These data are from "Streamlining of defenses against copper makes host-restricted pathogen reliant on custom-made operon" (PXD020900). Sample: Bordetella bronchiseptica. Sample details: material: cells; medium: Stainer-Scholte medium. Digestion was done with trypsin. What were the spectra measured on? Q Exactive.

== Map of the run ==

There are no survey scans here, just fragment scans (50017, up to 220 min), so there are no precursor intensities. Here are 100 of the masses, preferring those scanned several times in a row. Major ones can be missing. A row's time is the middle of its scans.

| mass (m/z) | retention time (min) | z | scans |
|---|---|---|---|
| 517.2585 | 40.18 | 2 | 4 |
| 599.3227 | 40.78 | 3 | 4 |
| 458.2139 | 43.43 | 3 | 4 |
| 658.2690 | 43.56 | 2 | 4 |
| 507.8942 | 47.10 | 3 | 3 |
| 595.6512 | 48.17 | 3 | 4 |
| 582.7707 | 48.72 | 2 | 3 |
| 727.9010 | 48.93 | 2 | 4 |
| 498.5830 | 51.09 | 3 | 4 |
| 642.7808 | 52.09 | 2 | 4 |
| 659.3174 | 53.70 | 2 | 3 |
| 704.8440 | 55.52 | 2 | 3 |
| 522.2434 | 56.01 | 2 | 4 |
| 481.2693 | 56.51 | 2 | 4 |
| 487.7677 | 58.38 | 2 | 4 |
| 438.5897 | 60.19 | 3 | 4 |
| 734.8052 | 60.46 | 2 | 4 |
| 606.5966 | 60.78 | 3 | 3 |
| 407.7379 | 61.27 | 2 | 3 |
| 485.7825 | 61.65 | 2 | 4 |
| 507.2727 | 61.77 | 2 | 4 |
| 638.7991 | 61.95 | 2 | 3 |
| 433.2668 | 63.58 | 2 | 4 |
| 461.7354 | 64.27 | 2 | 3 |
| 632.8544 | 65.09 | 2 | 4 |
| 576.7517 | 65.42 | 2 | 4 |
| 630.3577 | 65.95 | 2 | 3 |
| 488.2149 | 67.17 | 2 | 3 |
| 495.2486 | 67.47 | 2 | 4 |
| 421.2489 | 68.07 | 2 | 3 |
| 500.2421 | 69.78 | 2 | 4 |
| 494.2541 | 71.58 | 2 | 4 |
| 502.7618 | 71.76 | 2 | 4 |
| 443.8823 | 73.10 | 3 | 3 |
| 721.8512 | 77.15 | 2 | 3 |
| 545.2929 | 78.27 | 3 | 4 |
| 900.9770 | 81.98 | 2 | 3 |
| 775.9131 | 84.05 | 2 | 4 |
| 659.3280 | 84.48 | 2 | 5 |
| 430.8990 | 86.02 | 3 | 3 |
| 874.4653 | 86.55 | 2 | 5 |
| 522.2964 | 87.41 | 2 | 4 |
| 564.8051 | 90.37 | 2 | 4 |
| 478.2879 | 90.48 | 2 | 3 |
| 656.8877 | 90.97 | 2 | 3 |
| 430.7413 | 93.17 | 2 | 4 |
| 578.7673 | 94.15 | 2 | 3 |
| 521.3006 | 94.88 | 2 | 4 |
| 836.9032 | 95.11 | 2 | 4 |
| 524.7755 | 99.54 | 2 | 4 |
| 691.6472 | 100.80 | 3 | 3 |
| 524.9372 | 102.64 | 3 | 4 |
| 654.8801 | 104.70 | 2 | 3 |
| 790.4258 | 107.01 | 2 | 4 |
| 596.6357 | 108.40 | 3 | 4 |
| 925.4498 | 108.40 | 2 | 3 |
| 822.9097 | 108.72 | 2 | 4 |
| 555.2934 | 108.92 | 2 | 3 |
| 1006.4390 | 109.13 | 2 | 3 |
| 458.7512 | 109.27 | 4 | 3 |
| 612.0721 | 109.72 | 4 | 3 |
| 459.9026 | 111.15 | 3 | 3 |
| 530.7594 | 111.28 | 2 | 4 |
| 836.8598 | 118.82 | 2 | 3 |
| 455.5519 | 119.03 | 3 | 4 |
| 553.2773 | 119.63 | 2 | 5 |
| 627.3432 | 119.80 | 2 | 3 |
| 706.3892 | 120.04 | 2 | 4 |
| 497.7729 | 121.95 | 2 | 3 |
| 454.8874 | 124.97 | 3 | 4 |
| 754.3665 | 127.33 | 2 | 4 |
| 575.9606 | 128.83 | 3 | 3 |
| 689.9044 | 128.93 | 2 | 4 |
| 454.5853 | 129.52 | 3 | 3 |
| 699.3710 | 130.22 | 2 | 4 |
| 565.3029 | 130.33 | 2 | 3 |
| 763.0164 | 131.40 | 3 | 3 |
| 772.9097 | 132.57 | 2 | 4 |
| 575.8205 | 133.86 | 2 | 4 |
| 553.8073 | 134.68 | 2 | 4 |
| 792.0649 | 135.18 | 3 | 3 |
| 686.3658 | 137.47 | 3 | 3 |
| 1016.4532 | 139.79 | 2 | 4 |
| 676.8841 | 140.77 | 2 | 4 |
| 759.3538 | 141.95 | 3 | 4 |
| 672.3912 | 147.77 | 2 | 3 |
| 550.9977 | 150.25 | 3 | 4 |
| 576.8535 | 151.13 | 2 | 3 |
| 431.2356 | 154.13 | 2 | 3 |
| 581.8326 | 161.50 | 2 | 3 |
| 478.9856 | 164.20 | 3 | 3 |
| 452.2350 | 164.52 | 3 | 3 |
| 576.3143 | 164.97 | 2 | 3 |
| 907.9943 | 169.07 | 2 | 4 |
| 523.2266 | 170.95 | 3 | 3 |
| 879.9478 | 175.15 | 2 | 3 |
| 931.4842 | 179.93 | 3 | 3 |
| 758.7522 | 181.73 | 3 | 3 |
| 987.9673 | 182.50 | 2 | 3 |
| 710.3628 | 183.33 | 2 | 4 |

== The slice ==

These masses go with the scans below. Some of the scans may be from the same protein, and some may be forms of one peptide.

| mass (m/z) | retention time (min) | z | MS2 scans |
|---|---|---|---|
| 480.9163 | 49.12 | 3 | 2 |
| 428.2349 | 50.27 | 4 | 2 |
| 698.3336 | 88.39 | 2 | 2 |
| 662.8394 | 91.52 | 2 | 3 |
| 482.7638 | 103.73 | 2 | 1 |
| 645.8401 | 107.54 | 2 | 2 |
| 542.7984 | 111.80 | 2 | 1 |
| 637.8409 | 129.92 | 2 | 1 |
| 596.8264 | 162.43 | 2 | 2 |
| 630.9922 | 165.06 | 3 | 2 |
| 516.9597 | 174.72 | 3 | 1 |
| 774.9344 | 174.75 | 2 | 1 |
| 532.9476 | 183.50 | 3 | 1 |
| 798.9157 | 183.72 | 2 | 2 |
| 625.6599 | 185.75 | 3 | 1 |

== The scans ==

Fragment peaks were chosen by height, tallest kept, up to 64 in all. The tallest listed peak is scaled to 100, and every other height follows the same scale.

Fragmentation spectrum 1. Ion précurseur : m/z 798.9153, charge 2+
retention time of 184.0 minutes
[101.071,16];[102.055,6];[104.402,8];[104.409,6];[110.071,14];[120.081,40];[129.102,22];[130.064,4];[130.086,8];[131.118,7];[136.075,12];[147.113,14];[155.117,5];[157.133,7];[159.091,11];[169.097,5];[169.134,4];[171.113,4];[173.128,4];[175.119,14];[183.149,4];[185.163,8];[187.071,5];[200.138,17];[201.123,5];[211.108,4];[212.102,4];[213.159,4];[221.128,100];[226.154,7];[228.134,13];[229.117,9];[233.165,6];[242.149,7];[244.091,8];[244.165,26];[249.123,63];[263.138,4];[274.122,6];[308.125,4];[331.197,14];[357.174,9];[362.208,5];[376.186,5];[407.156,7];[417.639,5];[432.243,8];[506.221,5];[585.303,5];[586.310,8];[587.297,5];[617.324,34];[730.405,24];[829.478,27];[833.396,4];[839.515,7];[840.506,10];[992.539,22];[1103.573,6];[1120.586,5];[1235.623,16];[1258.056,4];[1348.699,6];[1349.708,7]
Sequences that fit:
1) TFLDQYVIGQTSPK	0.99
Interpreted peaks:
101.071: imm(Q)
120.081: imm(F)
129.102: y1-H2O
130.086: y1-NH3
136.075: imm(Y)
147.113: y1
171.113: internal-IG
185.163: internal-VI-CO
201.123: internal-LD-CO
213.159: internal-VI
221.128: a2
226.154: y2-H2O
229.117: internal-LD
244.091: internal-DQ
244.165: y2
249.123: b2
263.138: internal-YV
331.197: y3
357.174: internal-LDQ
362.208: b3
376.186: internal-FLD
407.156: internal-DQY
432.243: y4
506.221: internal-DQYV
617.324: y6
730.405: y7
829.478: y8
992.539: y9
1103.573: y10-NH3
1235.623: y11
1348.699: y12
1349.708: y12 isotope

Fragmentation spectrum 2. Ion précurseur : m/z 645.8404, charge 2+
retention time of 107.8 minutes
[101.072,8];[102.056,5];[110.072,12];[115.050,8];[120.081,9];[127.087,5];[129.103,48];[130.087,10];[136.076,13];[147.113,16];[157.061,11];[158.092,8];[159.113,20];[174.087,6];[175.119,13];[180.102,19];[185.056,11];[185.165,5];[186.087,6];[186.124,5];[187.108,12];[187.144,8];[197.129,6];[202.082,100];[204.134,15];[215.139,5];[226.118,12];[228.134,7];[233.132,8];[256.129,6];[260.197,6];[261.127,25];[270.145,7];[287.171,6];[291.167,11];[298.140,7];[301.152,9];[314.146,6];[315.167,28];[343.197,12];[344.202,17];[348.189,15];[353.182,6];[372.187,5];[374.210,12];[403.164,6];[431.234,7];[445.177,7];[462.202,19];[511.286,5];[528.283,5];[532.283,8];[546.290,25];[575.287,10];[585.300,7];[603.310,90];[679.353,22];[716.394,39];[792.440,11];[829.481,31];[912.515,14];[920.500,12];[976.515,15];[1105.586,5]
Sequences that fit:
1) SNIM[+15.9949]LIGPTGSGK	0.99
Interpreted peaks:
129.103: y1-H2O
130.087: y1-NH3
147.113: y1
174.087: a2
185.056: b2-NH3
186.124: y2-H2O
187.108: y2-NH3
202.082: b2
204.134: y2
228.134: internal-NI
233.132: internal-IM[+15.9949]-CO
256.129: internal-GPT
261.127: internal-IM[+15.9949]
287.171: a3
291.167: y3
298.140: b3-NH3
315.167: b3
348.189: y4
374.210: internal-IM[+15.9949]L
431.234: internal-M[+15.9949]LIG
445.177: b4-NH3
462.202: b4
511.286: b5-CH4SO
528.283: y6-H2O
546.290: y6
575.287: b5
585.300: y7-H2O
603.310: y7
716.394: y8
829.481: y9
912.515: y10-CH4SO
976.515: y10

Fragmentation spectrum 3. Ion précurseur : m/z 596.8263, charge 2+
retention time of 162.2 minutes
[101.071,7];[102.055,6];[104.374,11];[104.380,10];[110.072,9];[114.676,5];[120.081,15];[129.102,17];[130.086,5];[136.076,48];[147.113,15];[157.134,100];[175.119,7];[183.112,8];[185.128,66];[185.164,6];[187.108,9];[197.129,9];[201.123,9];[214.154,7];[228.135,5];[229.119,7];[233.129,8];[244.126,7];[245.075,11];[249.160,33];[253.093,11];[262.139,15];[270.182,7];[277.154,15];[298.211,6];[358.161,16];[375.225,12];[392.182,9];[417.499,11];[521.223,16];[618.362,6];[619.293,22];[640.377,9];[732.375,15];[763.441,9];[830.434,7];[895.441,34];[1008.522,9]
Sequences that fit:
1) AIIYIDEIDK	0.99
Interpreted peaks:
102.055: imm(E)
129.102: y1-H2O
130.086: y1-NH3
136.076: imm(Y)
147.113: y1
157.134: a2
185.128: b2
201.123: internal-ID-CO
229.119: internal-ID
244.126: y2-H2O
245.075: internal-DE
249.160: internal-IY-CO
262.139: y2
277.154: internal-IY
298.211: b3
358.161: internal-IDE
375.225: y3
392.182: internal-YID
521.223: internal-YIDE
619.293: y5
732.375: y6
895.441: y7
1008.522: y8

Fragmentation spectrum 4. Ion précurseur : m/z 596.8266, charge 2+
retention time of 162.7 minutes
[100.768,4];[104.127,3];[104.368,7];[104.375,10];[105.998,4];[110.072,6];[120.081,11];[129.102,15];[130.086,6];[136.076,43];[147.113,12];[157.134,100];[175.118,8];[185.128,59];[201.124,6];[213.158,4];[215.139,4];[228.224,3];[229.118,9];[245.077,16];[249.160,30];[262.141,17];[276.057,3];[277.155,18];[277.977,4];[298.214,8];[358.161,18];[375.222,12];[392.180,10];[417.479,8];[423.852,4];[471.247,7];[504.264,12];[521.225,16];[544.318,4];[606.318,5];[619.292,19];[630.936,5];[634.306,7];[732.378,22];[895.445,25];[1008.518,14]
The same precursor as scan 3. Shared peaks include scan 3's b3, y1, y2, y3, y5, y6, y7 and y8.
Sequences that fit:
1) AIIYIDEIDK	0.99
Interpreted peaks:
129.102: y1-H2O
130.086: y1-NH3
136.076: imm(Y)
147.113: y1
157.134: a2
185.128: b2
201.124: internal-ID-CO
229.118: internal-ID
245.077: internal-DE
249.160: internal-IY-CO
262.141: y2
277.155: internal-IY
298.214: b3
358.161: internal-IDE
375.222: y3
392.180: internal-YID
471.247: internal-IDEI
504.264: y4
521.225: internal-YIDE
619.292: y5
732.378: y6
895.445: y7
1008.518: y8

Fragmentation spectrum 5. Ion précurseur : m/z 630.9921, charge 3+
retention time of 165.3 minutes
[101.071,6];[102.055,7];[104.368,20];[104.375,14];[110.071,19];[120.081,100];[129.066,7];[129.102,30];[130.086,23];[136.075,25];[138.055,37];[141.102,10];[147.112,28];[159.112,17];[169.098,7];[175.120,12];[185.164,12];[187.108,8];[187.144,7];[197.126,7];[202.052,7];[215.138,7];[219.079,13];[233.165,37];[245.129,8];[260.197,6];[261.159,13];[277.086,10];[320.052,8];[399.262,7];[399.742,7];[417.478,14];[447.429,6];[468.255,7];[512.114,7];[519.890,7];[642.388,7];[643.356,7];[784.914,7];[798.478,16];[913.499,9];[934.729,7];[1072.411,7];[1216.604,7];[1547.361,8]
Sequences that fit:
1) LFAM[+15.9949]EGAELDVRPDALK	0.90
Interpreted peaks:
102.055: imm(E)
120.081: imm(F)
129.102: y1-H2O
130.086: y1-NH3
147.112: y1
233.165: a2
260.197: y2
261.159: b2
399.742: y7++
468.255: internal-DVRP
798.478: y7
913.499: y8

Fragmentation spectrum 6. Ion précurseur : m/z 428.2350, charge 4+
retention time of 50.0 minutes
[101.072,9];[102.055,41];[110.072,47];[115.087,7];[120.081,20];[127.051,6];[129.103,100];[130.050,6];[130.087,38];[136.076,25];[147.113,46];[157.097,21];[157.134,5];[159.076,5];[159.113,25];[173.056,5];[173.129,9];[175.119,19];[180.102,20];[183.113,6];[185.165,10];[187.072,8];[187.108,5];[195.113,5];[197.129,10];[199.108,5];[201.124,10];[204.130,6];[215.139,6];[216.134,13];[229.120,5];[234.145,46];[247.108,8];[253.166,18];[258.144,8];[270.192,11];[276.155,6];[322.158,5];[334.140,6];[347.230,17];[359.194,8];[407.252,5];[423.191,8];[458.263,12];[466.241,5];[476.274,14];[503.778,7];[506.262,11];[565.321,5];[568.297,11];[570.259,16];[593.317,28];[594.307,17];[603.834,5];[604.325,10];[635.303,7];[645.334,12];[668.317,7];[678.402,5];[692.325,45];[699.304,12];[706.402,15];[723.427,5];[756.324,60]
Sequences that fit:
1) IRHGEIKGDEVELSK	0.99
Interpreted peaks:
102.055: imm(E)
110.072: imm(H)
129.103: y1-H2O
130.087: y1-NH3
147.113: y1
204.130: b3++
216.134: y2-H2O
234.145: y2
253.166: b2-NH3
270.192: b2
347.230: y3
407.252: b3
458.263: y4-H2O
476.274: y4
503.778: b9++
565.321: a5
568.297: b10++
593.317: b5
678.402: a6
706.402: b6

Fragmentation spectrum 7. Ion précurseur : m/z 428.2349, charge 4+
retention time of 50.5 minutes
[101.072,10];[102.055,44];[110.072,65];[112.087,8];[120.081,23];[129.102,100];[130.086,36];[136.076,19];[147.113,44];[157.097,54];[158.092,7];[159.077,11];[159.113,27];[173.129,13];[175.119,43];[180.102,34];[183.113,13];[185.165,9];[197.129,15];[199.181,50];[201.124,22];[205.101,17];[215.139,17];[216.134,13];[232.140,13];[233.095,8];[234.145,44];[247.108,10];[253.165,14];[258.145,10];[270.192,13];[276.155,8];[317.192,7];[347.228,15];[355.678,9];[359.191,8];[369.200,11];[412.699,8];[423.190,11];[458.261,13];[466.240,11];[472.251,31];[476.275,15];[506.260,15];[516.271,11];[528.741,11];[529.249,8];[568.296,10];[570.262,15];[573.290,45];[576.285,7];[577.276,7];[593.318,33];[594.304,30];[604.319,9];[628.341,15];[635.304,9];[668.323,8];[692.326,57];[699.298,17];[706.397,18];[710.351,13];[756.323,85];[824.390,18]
The same precursor as scan 6. Shared peaks include scan 6's b2, b5, b6, b10++, y1, y2, y3 and y4.
Sequences that fit:
1) IRHGEIKGDEVELSK	0.99
Interpreted peaks:
102.055: imm(E)
110.072: imm(H)
112.087: imm(R-NH3)
129.102: y1-H2O
130.086: y1-NH3
147.113: y1
216.134: y2-H2O
234.145: y2
253.165: b2-NH3
270.192: b2
347.228: y3
458.261: y4-H2O
476.275: y4
568.296: b10++
576.285: b5-NH3
593.318: b5
706.397: b6

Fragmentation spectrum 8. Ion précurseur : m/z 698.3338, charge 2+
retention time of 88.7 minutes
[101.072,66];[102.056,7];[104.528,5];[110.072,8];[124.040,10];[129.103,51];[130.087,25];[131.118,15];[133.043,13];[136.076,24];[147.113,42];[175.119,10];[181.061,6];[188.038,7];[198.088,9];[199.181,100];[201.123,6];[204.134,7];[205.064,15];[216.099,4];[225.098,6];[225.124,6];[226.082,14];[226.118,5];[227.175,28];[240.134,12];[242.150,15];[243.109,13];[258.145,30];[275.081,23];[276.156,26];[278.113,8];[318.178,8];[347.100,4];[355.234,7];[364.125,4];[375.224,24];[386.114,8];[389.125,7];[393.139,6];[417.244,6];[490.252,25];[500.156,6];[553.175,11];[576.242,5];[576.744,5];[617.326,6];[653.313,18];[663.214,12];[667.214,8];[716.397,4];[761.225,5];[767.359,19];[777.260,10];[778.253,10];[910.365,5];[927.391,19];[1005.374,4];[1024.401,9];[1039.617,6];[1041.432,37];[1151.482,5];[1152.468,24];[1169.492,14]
Sequences that fit:
1) LLQNC[+57.0215]NYDVEK	0.99
Interpreted peaks:
101.072: imm(Q)
102.056: imm(E)
129.103: y1-H2O
130.087: y1-NH3
133.043: imm(C(cam))
136.076: imm(Y)
147.113: y1
199.181: a2
227.175: b2
242.150: internal-LQ
243.109: internal-QN
258.145: y2-H2O
275.081: internal-NC[+57.0215]
276.156: y2
278.113: internal-NY
355.234: b3
375.224: y3
389.125: internal-NC[+57.0215]N
393.139: internal-NYD
490.252: y4
553.175: internal-C[+57.0215]NYD
576.242: y9-H2O++
576.744: y9-H2O++ isotope
653.313: y5
767.359: y6
910.365: y7-NH3
927.391: y7
1024.401: y8-NH3
1041.432: y8
1151.482: y9-H2O
1152.468: y9-NH3
1169.492: y9

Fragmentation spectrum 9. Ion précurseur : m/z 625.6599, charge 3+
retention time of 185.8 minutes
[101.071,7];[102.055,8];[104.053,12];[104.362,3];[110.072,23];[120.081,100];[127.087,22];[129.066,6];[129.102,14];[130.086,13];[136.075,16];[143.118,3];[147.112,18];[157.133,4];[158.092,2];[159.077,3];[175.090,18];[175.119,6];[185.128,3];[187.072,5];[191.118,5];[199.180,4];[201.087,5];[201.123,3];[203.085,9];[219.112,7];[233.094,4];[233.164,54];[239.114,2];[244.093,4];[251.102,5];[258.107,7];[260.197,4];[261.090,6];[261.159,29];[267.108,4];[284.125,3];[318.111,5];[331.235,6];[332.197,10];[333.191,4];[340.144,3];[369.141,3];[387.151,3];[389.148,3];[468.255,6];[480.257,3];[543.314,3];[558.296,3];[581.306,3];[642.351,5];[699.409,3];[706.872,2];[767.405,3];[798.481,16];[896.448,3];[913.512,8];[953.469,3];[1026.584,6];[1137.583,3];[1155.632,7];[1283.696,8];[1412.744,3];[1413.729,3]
Compared with scan 5, the neutral mass is about 16.00 Da lighter. Recurring here: that scan's b2, y1, y2, y7 and y8.
Sequences that fit:
1) LFAMEGAELDVRPDALK	0.99
Interpreted peaks:
101.071: internal-GA-CO
102.055: imm(E)
104.053: imm(M)
120.081: imm(F)
129.066: internal-GA
129.102: y1-H2O
130.086: y1-NH3
147.112: y1
157.133: internal-AL-CO
159.077: internal-EG-CO
175.090: internal-AM-CO
185.128: internal-AL
187.072: internal-EG
191.118: internal-FA-CO
201.087: internal-AE
203.085: internal-AM
219.112: internal-FA
233.094: internal-ME-CO
233.164: a2
258.107: internal-EGA
260.197: y2
261.090: internal-ME
261.159: b2
284.125: internal-PDA
318.111: internal-MEG
331.235: y3
332.197: b3
387.151: internal-EGAE
389.148: internal-AMEG
468.255: internal-DVRP
543.314: y5
642.351: y12++
699.409: y6
706.872: y13++
798.481: y7
913.512: y8
1026.584: y9
1155.632: y10
1283.696: y12
1412.744: y13

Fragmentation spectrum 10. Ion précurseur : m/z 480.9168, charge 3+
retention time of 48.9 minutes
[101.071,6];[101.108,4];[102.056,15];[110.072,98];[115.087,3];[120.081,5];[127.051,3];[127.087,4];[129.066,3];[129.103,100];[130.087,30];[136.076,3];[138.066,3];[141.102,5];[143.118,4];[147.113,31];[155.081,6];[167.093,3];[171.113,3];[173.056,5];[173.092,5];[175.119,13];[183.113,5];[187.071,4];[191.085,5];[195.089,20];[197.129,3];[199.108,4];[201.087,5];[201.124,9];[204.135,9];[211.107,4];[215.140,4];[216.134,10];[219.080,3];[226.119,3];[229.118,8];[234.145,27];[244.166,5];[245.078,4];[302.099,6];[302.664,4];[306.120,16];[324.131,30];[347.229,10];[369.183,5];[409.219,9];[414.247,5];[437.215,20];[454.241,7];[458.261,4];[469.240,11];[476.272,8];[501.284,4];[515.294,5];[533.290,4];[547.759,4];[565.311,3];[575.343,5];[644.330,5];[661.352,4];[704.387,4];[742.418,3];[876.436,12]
Compared with scan 7, this peptide measures about 269.18 Da lighter. Recurring here: that scan's y1, y2, y3 and y4. Moved by the same mass: that scan's b5 to 324.131 (b3 here), b6 to 437.215 (b4 here).
Sequences that fit:
1) HGEIKGDEVELSK	0.99
Interpreted peaks:
101.108: imm(K)
102.056: imm(E)
110.072: imm(H)
129.103: y1-H2O
130.087: y1-NH3
147.113: y1
167.093: a2
173.056: internal-GD
183.113: internal-LS-H2O
187.071: internal-GE
195.089: b2
201.124: internal-LS
211.107: internal-EV-H2O
216.134: y2-H2O
229.118: internal-EV
234.145: y2
245.078: internal-DE
302.099: internal-GDE
302.664: b6-H2O++
306.120: b3-H2O
324.131: b3
347.229: y3
369.183: b7++
409.219: a4
437.215: b4
458.261: y4-H2O
476.272: y4
547.759: b10++
565.311: b5
575.343: y5
704.387: y6
876.436: y8

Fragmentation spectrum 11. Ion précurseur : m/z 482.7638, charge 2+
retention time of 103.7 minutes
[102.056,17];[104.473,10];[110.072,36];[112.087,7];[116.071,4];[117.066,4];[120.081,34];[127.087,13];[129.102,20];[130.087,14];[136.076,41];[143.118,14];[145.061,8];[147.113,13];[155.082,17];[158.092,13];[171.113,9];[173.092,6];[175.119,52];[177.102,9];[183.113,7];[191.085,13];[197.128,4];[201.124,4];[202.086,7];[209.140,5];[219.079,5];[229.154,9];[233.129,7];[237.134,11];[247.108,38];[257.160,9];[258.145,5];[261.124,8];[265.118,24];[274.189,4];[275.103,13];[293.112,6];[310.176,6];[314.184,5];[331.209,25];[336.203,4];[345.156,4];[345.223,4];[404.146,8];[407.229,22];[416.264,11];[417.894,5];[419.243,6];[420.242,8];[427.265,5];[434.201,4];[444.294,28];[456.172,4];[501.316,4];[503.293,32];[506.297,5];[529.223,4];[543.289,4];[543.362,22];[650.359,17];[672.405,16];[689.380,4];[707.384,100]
Sequences that fit:
1) SGIGFSAAVR	0.99
Interpreted peaks:
112.087: imm(R-NH3)
117.066: a2
120.081: imm(F)
145.061: b2
158.092: y1-NH3
175.119: y1
257.160: y2-NH3
258.145: b3
274.189: y2
345.223: y3
416.264: y4
503.293: y5
650.359: y6
689.380: y7-H2O
707.384: y7

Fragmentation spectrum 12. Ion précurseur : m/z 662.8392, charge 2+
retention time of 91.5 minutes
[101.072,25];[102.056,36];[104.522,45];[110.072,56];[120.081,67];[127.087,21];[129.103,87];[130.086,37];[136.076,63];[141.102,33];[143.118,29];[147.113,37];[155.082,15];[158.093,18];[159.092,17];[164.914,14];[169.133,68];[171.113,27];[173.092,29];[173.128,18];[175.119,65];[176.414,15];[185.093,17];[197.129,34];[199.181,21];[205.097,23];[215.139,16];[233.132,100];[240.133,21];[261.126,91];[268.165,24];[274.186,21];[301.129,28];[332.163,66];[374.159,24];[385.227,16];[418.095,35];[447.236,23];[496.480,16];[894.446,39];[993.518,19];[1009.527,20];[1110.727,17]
Sequences that fit:
1) M[+15.9949]LAVAVYNHYK	0.99
Interpreted peaks:
110.072: imm(H)
129.103: y1-H2O
130.086: y1-NH3
136.076: imm(Y)
147.113: y1
197.129: b2-CH4SO
233.132: a2
261.126: b2
268.165: b3-CH4SO
332.163: b3
447.236: y3
894.446: y7
993.518: y8

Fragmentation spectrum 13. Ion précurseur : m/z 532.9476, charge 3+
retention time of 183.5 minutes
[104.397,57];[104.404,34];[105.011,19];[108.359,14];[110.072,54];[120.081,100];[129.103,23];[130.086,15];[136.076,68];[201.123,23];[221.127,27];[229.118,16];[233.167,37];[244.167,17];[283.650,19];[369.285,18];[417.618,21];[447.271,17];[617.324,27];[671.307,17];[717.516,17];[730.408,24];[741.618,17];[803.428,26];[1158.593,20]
Same neutral mass as scan 1, in a different charge state and at about the same time. Recurring here: that scan's y2, y6 and y7.
Sequences that fit:
1) TFLDQYVIGQTSPK	0.60
Interpreted peaks:
120.081: imm(F)
129.103: y1-H2O
130.086: y1-NH3
136.076: imm(Y)
221.127: a2
244.167: y2
617.324: y6
730.408: y7

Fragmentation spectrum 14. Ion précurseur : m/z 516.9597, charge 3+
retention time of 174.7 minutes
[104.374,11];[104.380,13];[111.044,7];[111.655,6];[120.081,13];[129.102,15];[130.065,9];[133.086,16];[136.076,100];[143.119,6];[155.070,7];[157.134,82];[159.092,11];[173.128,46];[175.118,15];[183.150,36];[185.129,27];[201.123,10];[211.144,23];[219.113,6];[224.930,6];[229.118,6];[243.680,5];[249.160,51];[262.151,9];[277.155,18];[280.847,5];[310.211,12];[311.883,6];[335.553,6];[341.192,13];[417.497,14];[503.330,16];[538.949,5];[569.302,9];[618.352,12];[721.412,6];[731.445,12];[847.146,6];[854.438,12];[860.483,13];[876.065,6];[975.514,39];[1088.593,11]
Relative to scan 4, the neutral mass is about 356.22 Da heavier. Recurring here: that scan's b2. Moved by the same mass: scan 4's y1 to 503.330 (y4 here), y2 to 618.352 (y5 here), y3 to 731.445 (y6 here), y4 to 860.483 (y7 here), y5 to 975.514 (y8 here).
Sequences that fit:
1) AIIYIDEIDKISR	0.99
Interpreted peaks:
136.076: imm(Y)
157.134: a2
173.128: internal-IS-CO
175.118: y1
185.129: b2
201.123: internal-IS
229.118: internal-ID
249.160: internal-IY-CO
262.151: y2
277.155: internal-IY
503.330: y4
618.352: y5
731.445: y6
860.483: y7
975.514: y8
1088.593: y9

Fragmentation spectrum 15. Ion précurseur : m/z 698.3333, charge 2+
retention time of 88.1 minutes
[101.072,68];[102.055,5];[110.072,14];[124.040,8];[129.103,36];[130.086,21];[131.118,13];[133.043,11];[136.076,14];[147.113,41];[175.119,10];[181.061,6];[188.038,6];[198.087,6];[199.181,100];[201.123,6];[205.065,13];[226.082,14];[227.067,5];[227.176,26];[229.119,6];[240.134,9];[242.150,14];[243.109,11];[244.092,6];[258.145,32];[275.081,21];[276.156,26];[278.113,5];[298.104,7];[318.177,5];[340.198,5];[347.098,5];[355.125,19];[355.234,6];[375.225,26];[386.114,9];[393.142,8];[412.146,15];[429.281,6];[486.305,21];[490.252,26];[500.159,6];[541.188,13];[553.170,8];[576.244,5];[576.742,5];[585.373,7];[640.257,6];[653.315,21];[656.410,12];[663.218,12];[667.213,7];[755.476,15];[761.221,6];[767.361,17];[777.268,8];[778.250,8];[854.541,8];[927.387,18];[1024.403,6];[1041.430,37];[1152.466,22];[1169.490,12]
Same precursor as scan 8. Recurring here: that scan's y2, y3, y4, y5, y6, y7, y8 and y9.
Sequences that fit:
1) LLQNC[+57.0215]NYDVEK	0.99
Interpreted peaks:
101.072: imm(Q)
102.055: imm(E)
129.103: y1-H2O
130.086: y1-NH3
133.043: imm(C(cam))
136.076: imm(Y)
147.113: y1
199.181: a2
201.123: internal-VE-CO
227.176: b2
229.119: internal-VE
242.150: internal-LQ
243.109: internal-QN
258.145: y2-H2O
275.081: internal-NC[+57.0215]
276.156: y2
278.113: internal-NY
355.234: b3
375.225: y3
393.142: internal-NYD
490.252: y4
553.170: internal-C[+57.0215]NYD
576.244: y9-H2O++
576.742: y9-H2O++ isotope
653.315: y5
767.361: y6
927.387: y7
1024.403: y8-NH3
1041.430: y8
1152.466: y9-NH3
1169.490: y9

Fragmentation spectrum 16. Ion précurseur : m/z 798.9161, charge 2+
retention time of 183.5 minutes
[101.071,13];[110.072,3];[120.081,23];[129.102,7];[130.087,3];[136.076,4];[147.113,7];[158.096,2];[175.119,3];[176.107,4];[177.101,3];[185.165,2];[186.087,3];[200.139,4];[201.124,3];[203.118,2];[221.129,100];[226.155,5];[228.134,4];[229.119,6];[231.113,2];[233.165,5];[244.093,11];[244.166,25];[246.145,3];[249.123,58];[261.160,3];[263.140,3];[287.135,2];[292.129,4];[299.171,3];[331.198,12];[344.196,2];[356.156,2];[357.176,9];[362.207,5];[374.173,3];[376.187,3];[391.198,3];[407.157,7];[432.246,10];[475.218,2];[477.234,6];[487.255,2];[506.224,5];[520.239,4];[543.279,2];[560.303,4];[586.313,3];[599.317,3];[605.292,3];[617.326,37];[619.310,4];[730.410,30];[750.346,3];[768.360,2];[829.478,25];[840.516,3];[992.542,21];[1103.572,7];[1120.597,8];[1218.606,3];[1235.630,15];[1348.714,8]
The same precursor as scan 1. Recurring here: that scan's y3, y4, y6, y7, y8, y9, y11 and y12.
Sequences that fit:
1) TFLDQYVIGQTSPK	0.99
Interpreted peaks:
101.071: imm(Q)
120.081: imm(F)
129.102: y1-H2O
130.087: y1-NH3
136.076: imm(Y)
147.113: y1
186.087: internal-GQ
201.124: internal-LD-CO
221.129: a2
226.155: y2-H2O
229.119: internal-LD
231.113: b2-H2O
233.165: internal-FL-CO
244.093: internal-DQ
244.166: y2
249.123: b2
261.160: internal-FL
263.140: internal-YV
287.135: internal-GQT
292.129: internal-QY
299.171: internal-IGQ
331.198: y3
344.196: b3-H2O
357.176: internal-LDQ
362.207: b3
376.187: internal-FLD
391.198: internal-QYV
407.157: internal-DQY
432.246: y4
477.234: b4
506.224: internal-DQYV
520.239: internal-LDQY
543.279: y5-NH3
560.303: y5
599.317: y6-H2O
605.292: b5
617.326: y6
730.410: y7
750.346: b6-H2O
768.360: b6
829.478: y8
992.542: y9
1103.572: y10-NH3
1120.597: y10
1218.606: y11-NH3
1235.630: y11
1348.714: y12

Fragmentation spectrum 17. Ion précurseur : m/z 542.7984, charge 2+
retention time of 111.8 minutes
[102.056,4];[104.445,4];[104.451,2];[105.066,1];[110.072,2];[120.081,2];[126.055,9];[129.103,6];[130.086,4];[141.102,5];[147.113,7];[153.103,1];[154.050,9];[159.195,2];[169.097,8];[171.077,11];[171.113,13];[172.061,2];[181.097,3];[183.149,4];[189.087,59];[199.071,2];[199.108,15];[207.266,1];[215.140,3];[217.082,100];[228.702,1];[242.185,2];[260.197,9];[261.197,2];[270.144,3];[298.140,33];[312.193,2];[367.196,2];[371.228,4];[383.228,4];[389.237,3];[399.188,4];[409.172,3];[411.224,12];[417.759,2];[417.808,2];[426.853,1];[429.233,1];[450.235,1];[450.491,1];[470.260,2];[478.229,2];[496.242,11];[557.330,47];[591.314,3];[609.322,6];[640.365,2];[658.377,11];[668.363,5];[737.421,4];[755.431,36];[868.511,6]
Sequences that fit:
1) SELPTPAEIK	0.99
Interpreted peaks:
102.056: imm(E)
129.103: y1-H2O
130.086: y1-NH3
141.102: internal-PA-CO
147.113: y1
169.097: internal-PA
171.113: internal-PT-CO
181.097: internal-PT-H2O
189.087: a2
199.071: b2-H2O
199.108: internal-PT
217.082: b2
242.185: y2-H2O
260.197: y2
270.144: internal-TPA
298.140: internal-PAE
312.193: internal-LPT
367.196: internal-PTPA
371.228: y3-H2O
389.237: y3
399.188: internal-TPAE
411.224: internal-PAEI
496.242: internal-PTPAE
557.330: y5
609.322: internal-PTPAEI
640.365: y6-H2O
658.377: y6
737.421: y7-H2O
755.431: y7
868.511: y8

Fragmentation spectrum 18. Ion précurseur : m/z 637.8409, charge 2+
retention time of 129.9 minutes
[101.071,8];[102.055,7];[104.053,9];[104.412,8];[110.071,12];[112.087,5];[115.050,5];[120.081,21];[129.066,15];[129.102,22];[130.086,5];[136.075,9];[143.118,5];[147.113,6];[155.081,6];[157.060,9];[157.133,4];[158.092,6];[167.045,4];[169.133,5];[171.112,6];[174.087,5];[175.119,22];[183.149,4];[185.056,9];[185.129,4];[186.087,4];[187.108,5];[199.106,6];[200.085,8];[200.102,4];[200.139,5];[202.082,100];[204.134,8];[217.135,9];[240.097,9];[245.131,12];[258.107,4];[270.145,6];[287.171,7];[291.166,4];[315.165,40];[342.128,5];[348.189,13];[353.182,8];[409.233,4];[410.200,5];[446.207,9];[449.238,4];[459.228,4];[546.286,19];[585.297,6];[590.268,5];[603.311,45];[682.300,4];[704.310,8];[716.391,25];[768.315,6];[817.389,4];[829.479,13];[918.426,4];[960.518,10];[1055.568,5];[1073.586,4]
Compared with scan 2, this peptide measures about 16.00 Da lighter. The peaks in common include scan 2's y1, y2, y3, y4, y6, y7, y8 and y9. Moved by the same mass: that scan's b4 to 446.207, y10 to 960.518.
Sequences that fit:
1) SNIMLIGPTGSGK	0.99
Interpreted peaks:
104.053: imm(M)
129.102: y1-H2O
130.086: y1-NH3
143.118: internal-IG-CO
147.113: y1
155.081: internal-GP
171.112: internal-IG
174.087: a2
185.056: b2-NH3
187.108: y2-NH3
199.106: internal-PT
202.082: b2
204.134: y2
217.135: internal-IM-CO
245.131: internal-IM
287.171: a3
291.166: y3
315.165: b3
348.189: y4
446.207: b4
449.238: y5
546.286: y6
585.297: y7-H2O
603.311: y7
716.391: y8
829.479: y9
960.518: y10

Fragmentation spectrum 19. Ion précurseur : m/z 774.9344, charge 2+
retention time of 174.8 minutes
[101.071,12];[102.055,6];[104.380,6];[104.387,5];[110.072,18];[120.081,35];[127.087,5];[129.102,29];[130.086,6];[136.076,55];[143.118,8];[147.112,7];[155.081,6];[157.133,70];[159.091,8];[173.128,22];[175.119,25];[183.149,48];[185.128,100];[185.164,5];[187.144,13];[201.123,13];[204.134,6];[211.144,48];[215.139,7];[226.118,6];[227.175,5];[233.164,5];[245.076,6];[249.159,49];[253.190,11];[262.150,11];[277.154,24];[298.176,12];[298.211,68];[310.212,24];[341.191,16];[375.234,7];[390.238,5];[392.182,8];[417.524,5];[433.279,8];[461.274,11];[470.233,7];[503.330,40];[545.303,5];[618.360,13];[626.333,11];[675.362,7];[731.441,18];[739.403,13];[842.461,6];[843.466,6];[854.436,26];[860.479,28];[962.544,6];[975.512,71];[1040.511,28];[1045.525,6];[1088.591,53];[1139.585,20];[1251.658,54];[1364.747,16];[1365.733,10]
The same neutral mass as scan 14, at another charge and at about the same time. Recurring here: scan 14's y1, y2, y4, y5, y6, y7, y8 and y9.
Sequences that fit:
1) AIIYIDEIDKISR	0.99
Interpreted peaks:
102.055: imm(E)
136.076: imm(Y)
157.133: a2
173.128: internal-IS-CO
175.119: y1
185.128: b2
201.123: internal-IS
227.175: internal-II
245.076: internal-DE
249.159: internal-IY-CO
262.150: y2
277.154: internal-IY
298.211: b3
375.234: y3
390.238: internal-IIY
392.182: internal-YID
433.279: a4
461.274: b4
503.330: y4
618.360: y5
626.333: y10++
731.441: y6
842.461: y7-H2O
843.466: y7-NH3
860.479: y7
975.512: y8
1088.591: y9
1251.658: y10
1364.747: y11

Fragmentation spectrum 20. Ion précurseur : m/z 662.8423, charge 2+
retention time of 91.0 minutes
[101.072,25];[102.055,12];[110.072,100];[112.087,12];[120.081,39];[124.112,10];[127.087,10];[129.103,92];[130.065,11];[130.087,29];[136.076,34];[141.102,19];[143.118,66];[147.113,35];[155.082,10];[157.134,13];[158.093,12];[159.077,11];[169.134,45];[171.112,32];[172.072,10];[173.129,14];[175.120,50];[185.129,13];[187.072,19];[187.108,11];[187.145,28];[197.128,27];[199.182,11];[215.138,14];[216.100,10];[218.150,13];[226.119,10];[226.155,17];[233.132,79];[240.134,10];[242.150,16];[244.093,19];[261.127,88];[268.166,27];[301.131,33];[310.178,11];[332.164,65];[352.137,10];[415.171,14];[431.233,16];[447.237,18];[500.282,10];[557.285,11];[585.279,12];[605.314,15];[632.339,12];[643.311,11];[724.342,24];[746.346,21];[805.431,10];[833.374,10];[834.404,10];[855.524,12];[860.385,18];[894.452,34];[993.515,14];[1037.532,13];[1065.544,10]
Same precursor as scan 12. Recurring here: scan 12's b2, b3, y1, y3, y7 and y8.
Sequences that fit:
1) M[+15.9949]LAVAVYNHYK	0.99
Interpreted peaks:
110.072: imm(H)
129.103: y1-H2O
130.087: y1-NH3
136.076: imm(Y)
147.113: y1
197.128: b2-CH4SO
233.132: a2
242.150: internal-AVA
261.127: b2
268.166: b3-CH4SO
310.178: y2
332.164: b3
415.171: internal-YNH
431.233: b4
447.237: y3
724.342: y5
894.452: y7
993.515: y8

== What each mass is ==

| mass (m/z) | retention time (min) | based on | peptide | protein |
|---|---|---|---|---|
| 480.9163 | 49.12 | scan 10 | HGEIKGDEVELSK | clpX |
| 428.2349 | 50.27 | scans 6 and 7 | IRHGEIKGDEVELSK | clpX |
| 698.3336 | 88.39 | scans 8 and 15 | LLQNC[+57.0215]NYDVEK | clpX |
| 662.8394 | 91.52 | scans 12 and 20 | M[+15.9949]LAVAVYNHYK | clpX |
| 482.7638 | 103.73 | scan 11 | SGIGFSAAVR | clpX |
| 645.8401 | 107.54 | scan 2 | SNIM[+15.9949]LIGPTGSGK | clpX |
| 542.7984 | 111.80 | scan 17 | SELPTPAEIK | clpX |
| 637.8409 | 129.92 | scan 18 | SNIMLIGPTGSGK | clpX |
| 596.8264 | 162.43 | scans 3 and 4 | AIIYIDEIDK | clpX |
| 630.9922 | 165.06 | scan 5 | LFAM[+15.9949]EGAELDVRPDALK | clpX |
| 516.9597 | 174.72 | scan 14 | AIIYIDEIDKISR | clpX |
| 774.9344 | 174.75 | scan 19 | AIIYIDEIDKISR | clpX |
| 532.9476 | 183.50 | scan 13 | TFLDQYVIGQTSPK (uncertain) | clpX, if the peptide is right |
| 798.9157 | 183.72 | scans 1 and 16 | TFLDQYVIGQTSPK | clpX |
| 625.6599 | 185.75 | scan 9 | LFAMEGAELDVRPDALK | clpX |

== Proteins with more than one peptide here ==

- Scans 1, 2, 3, 4, 5, 6, 7, 8, 9, 10, 11, 12, 14, 15, 16, 17, 18, 19 and 20: 11 peptides of ATP-dependent Clp protease ATP-binding subunit ClpX (clpX, Q7WK82). These scans cover residues 62-85, 87-97, 99-126, 166-176, 180-192, 266-275 and 339-355 of its 434 residues. Scan 13 may belong here too.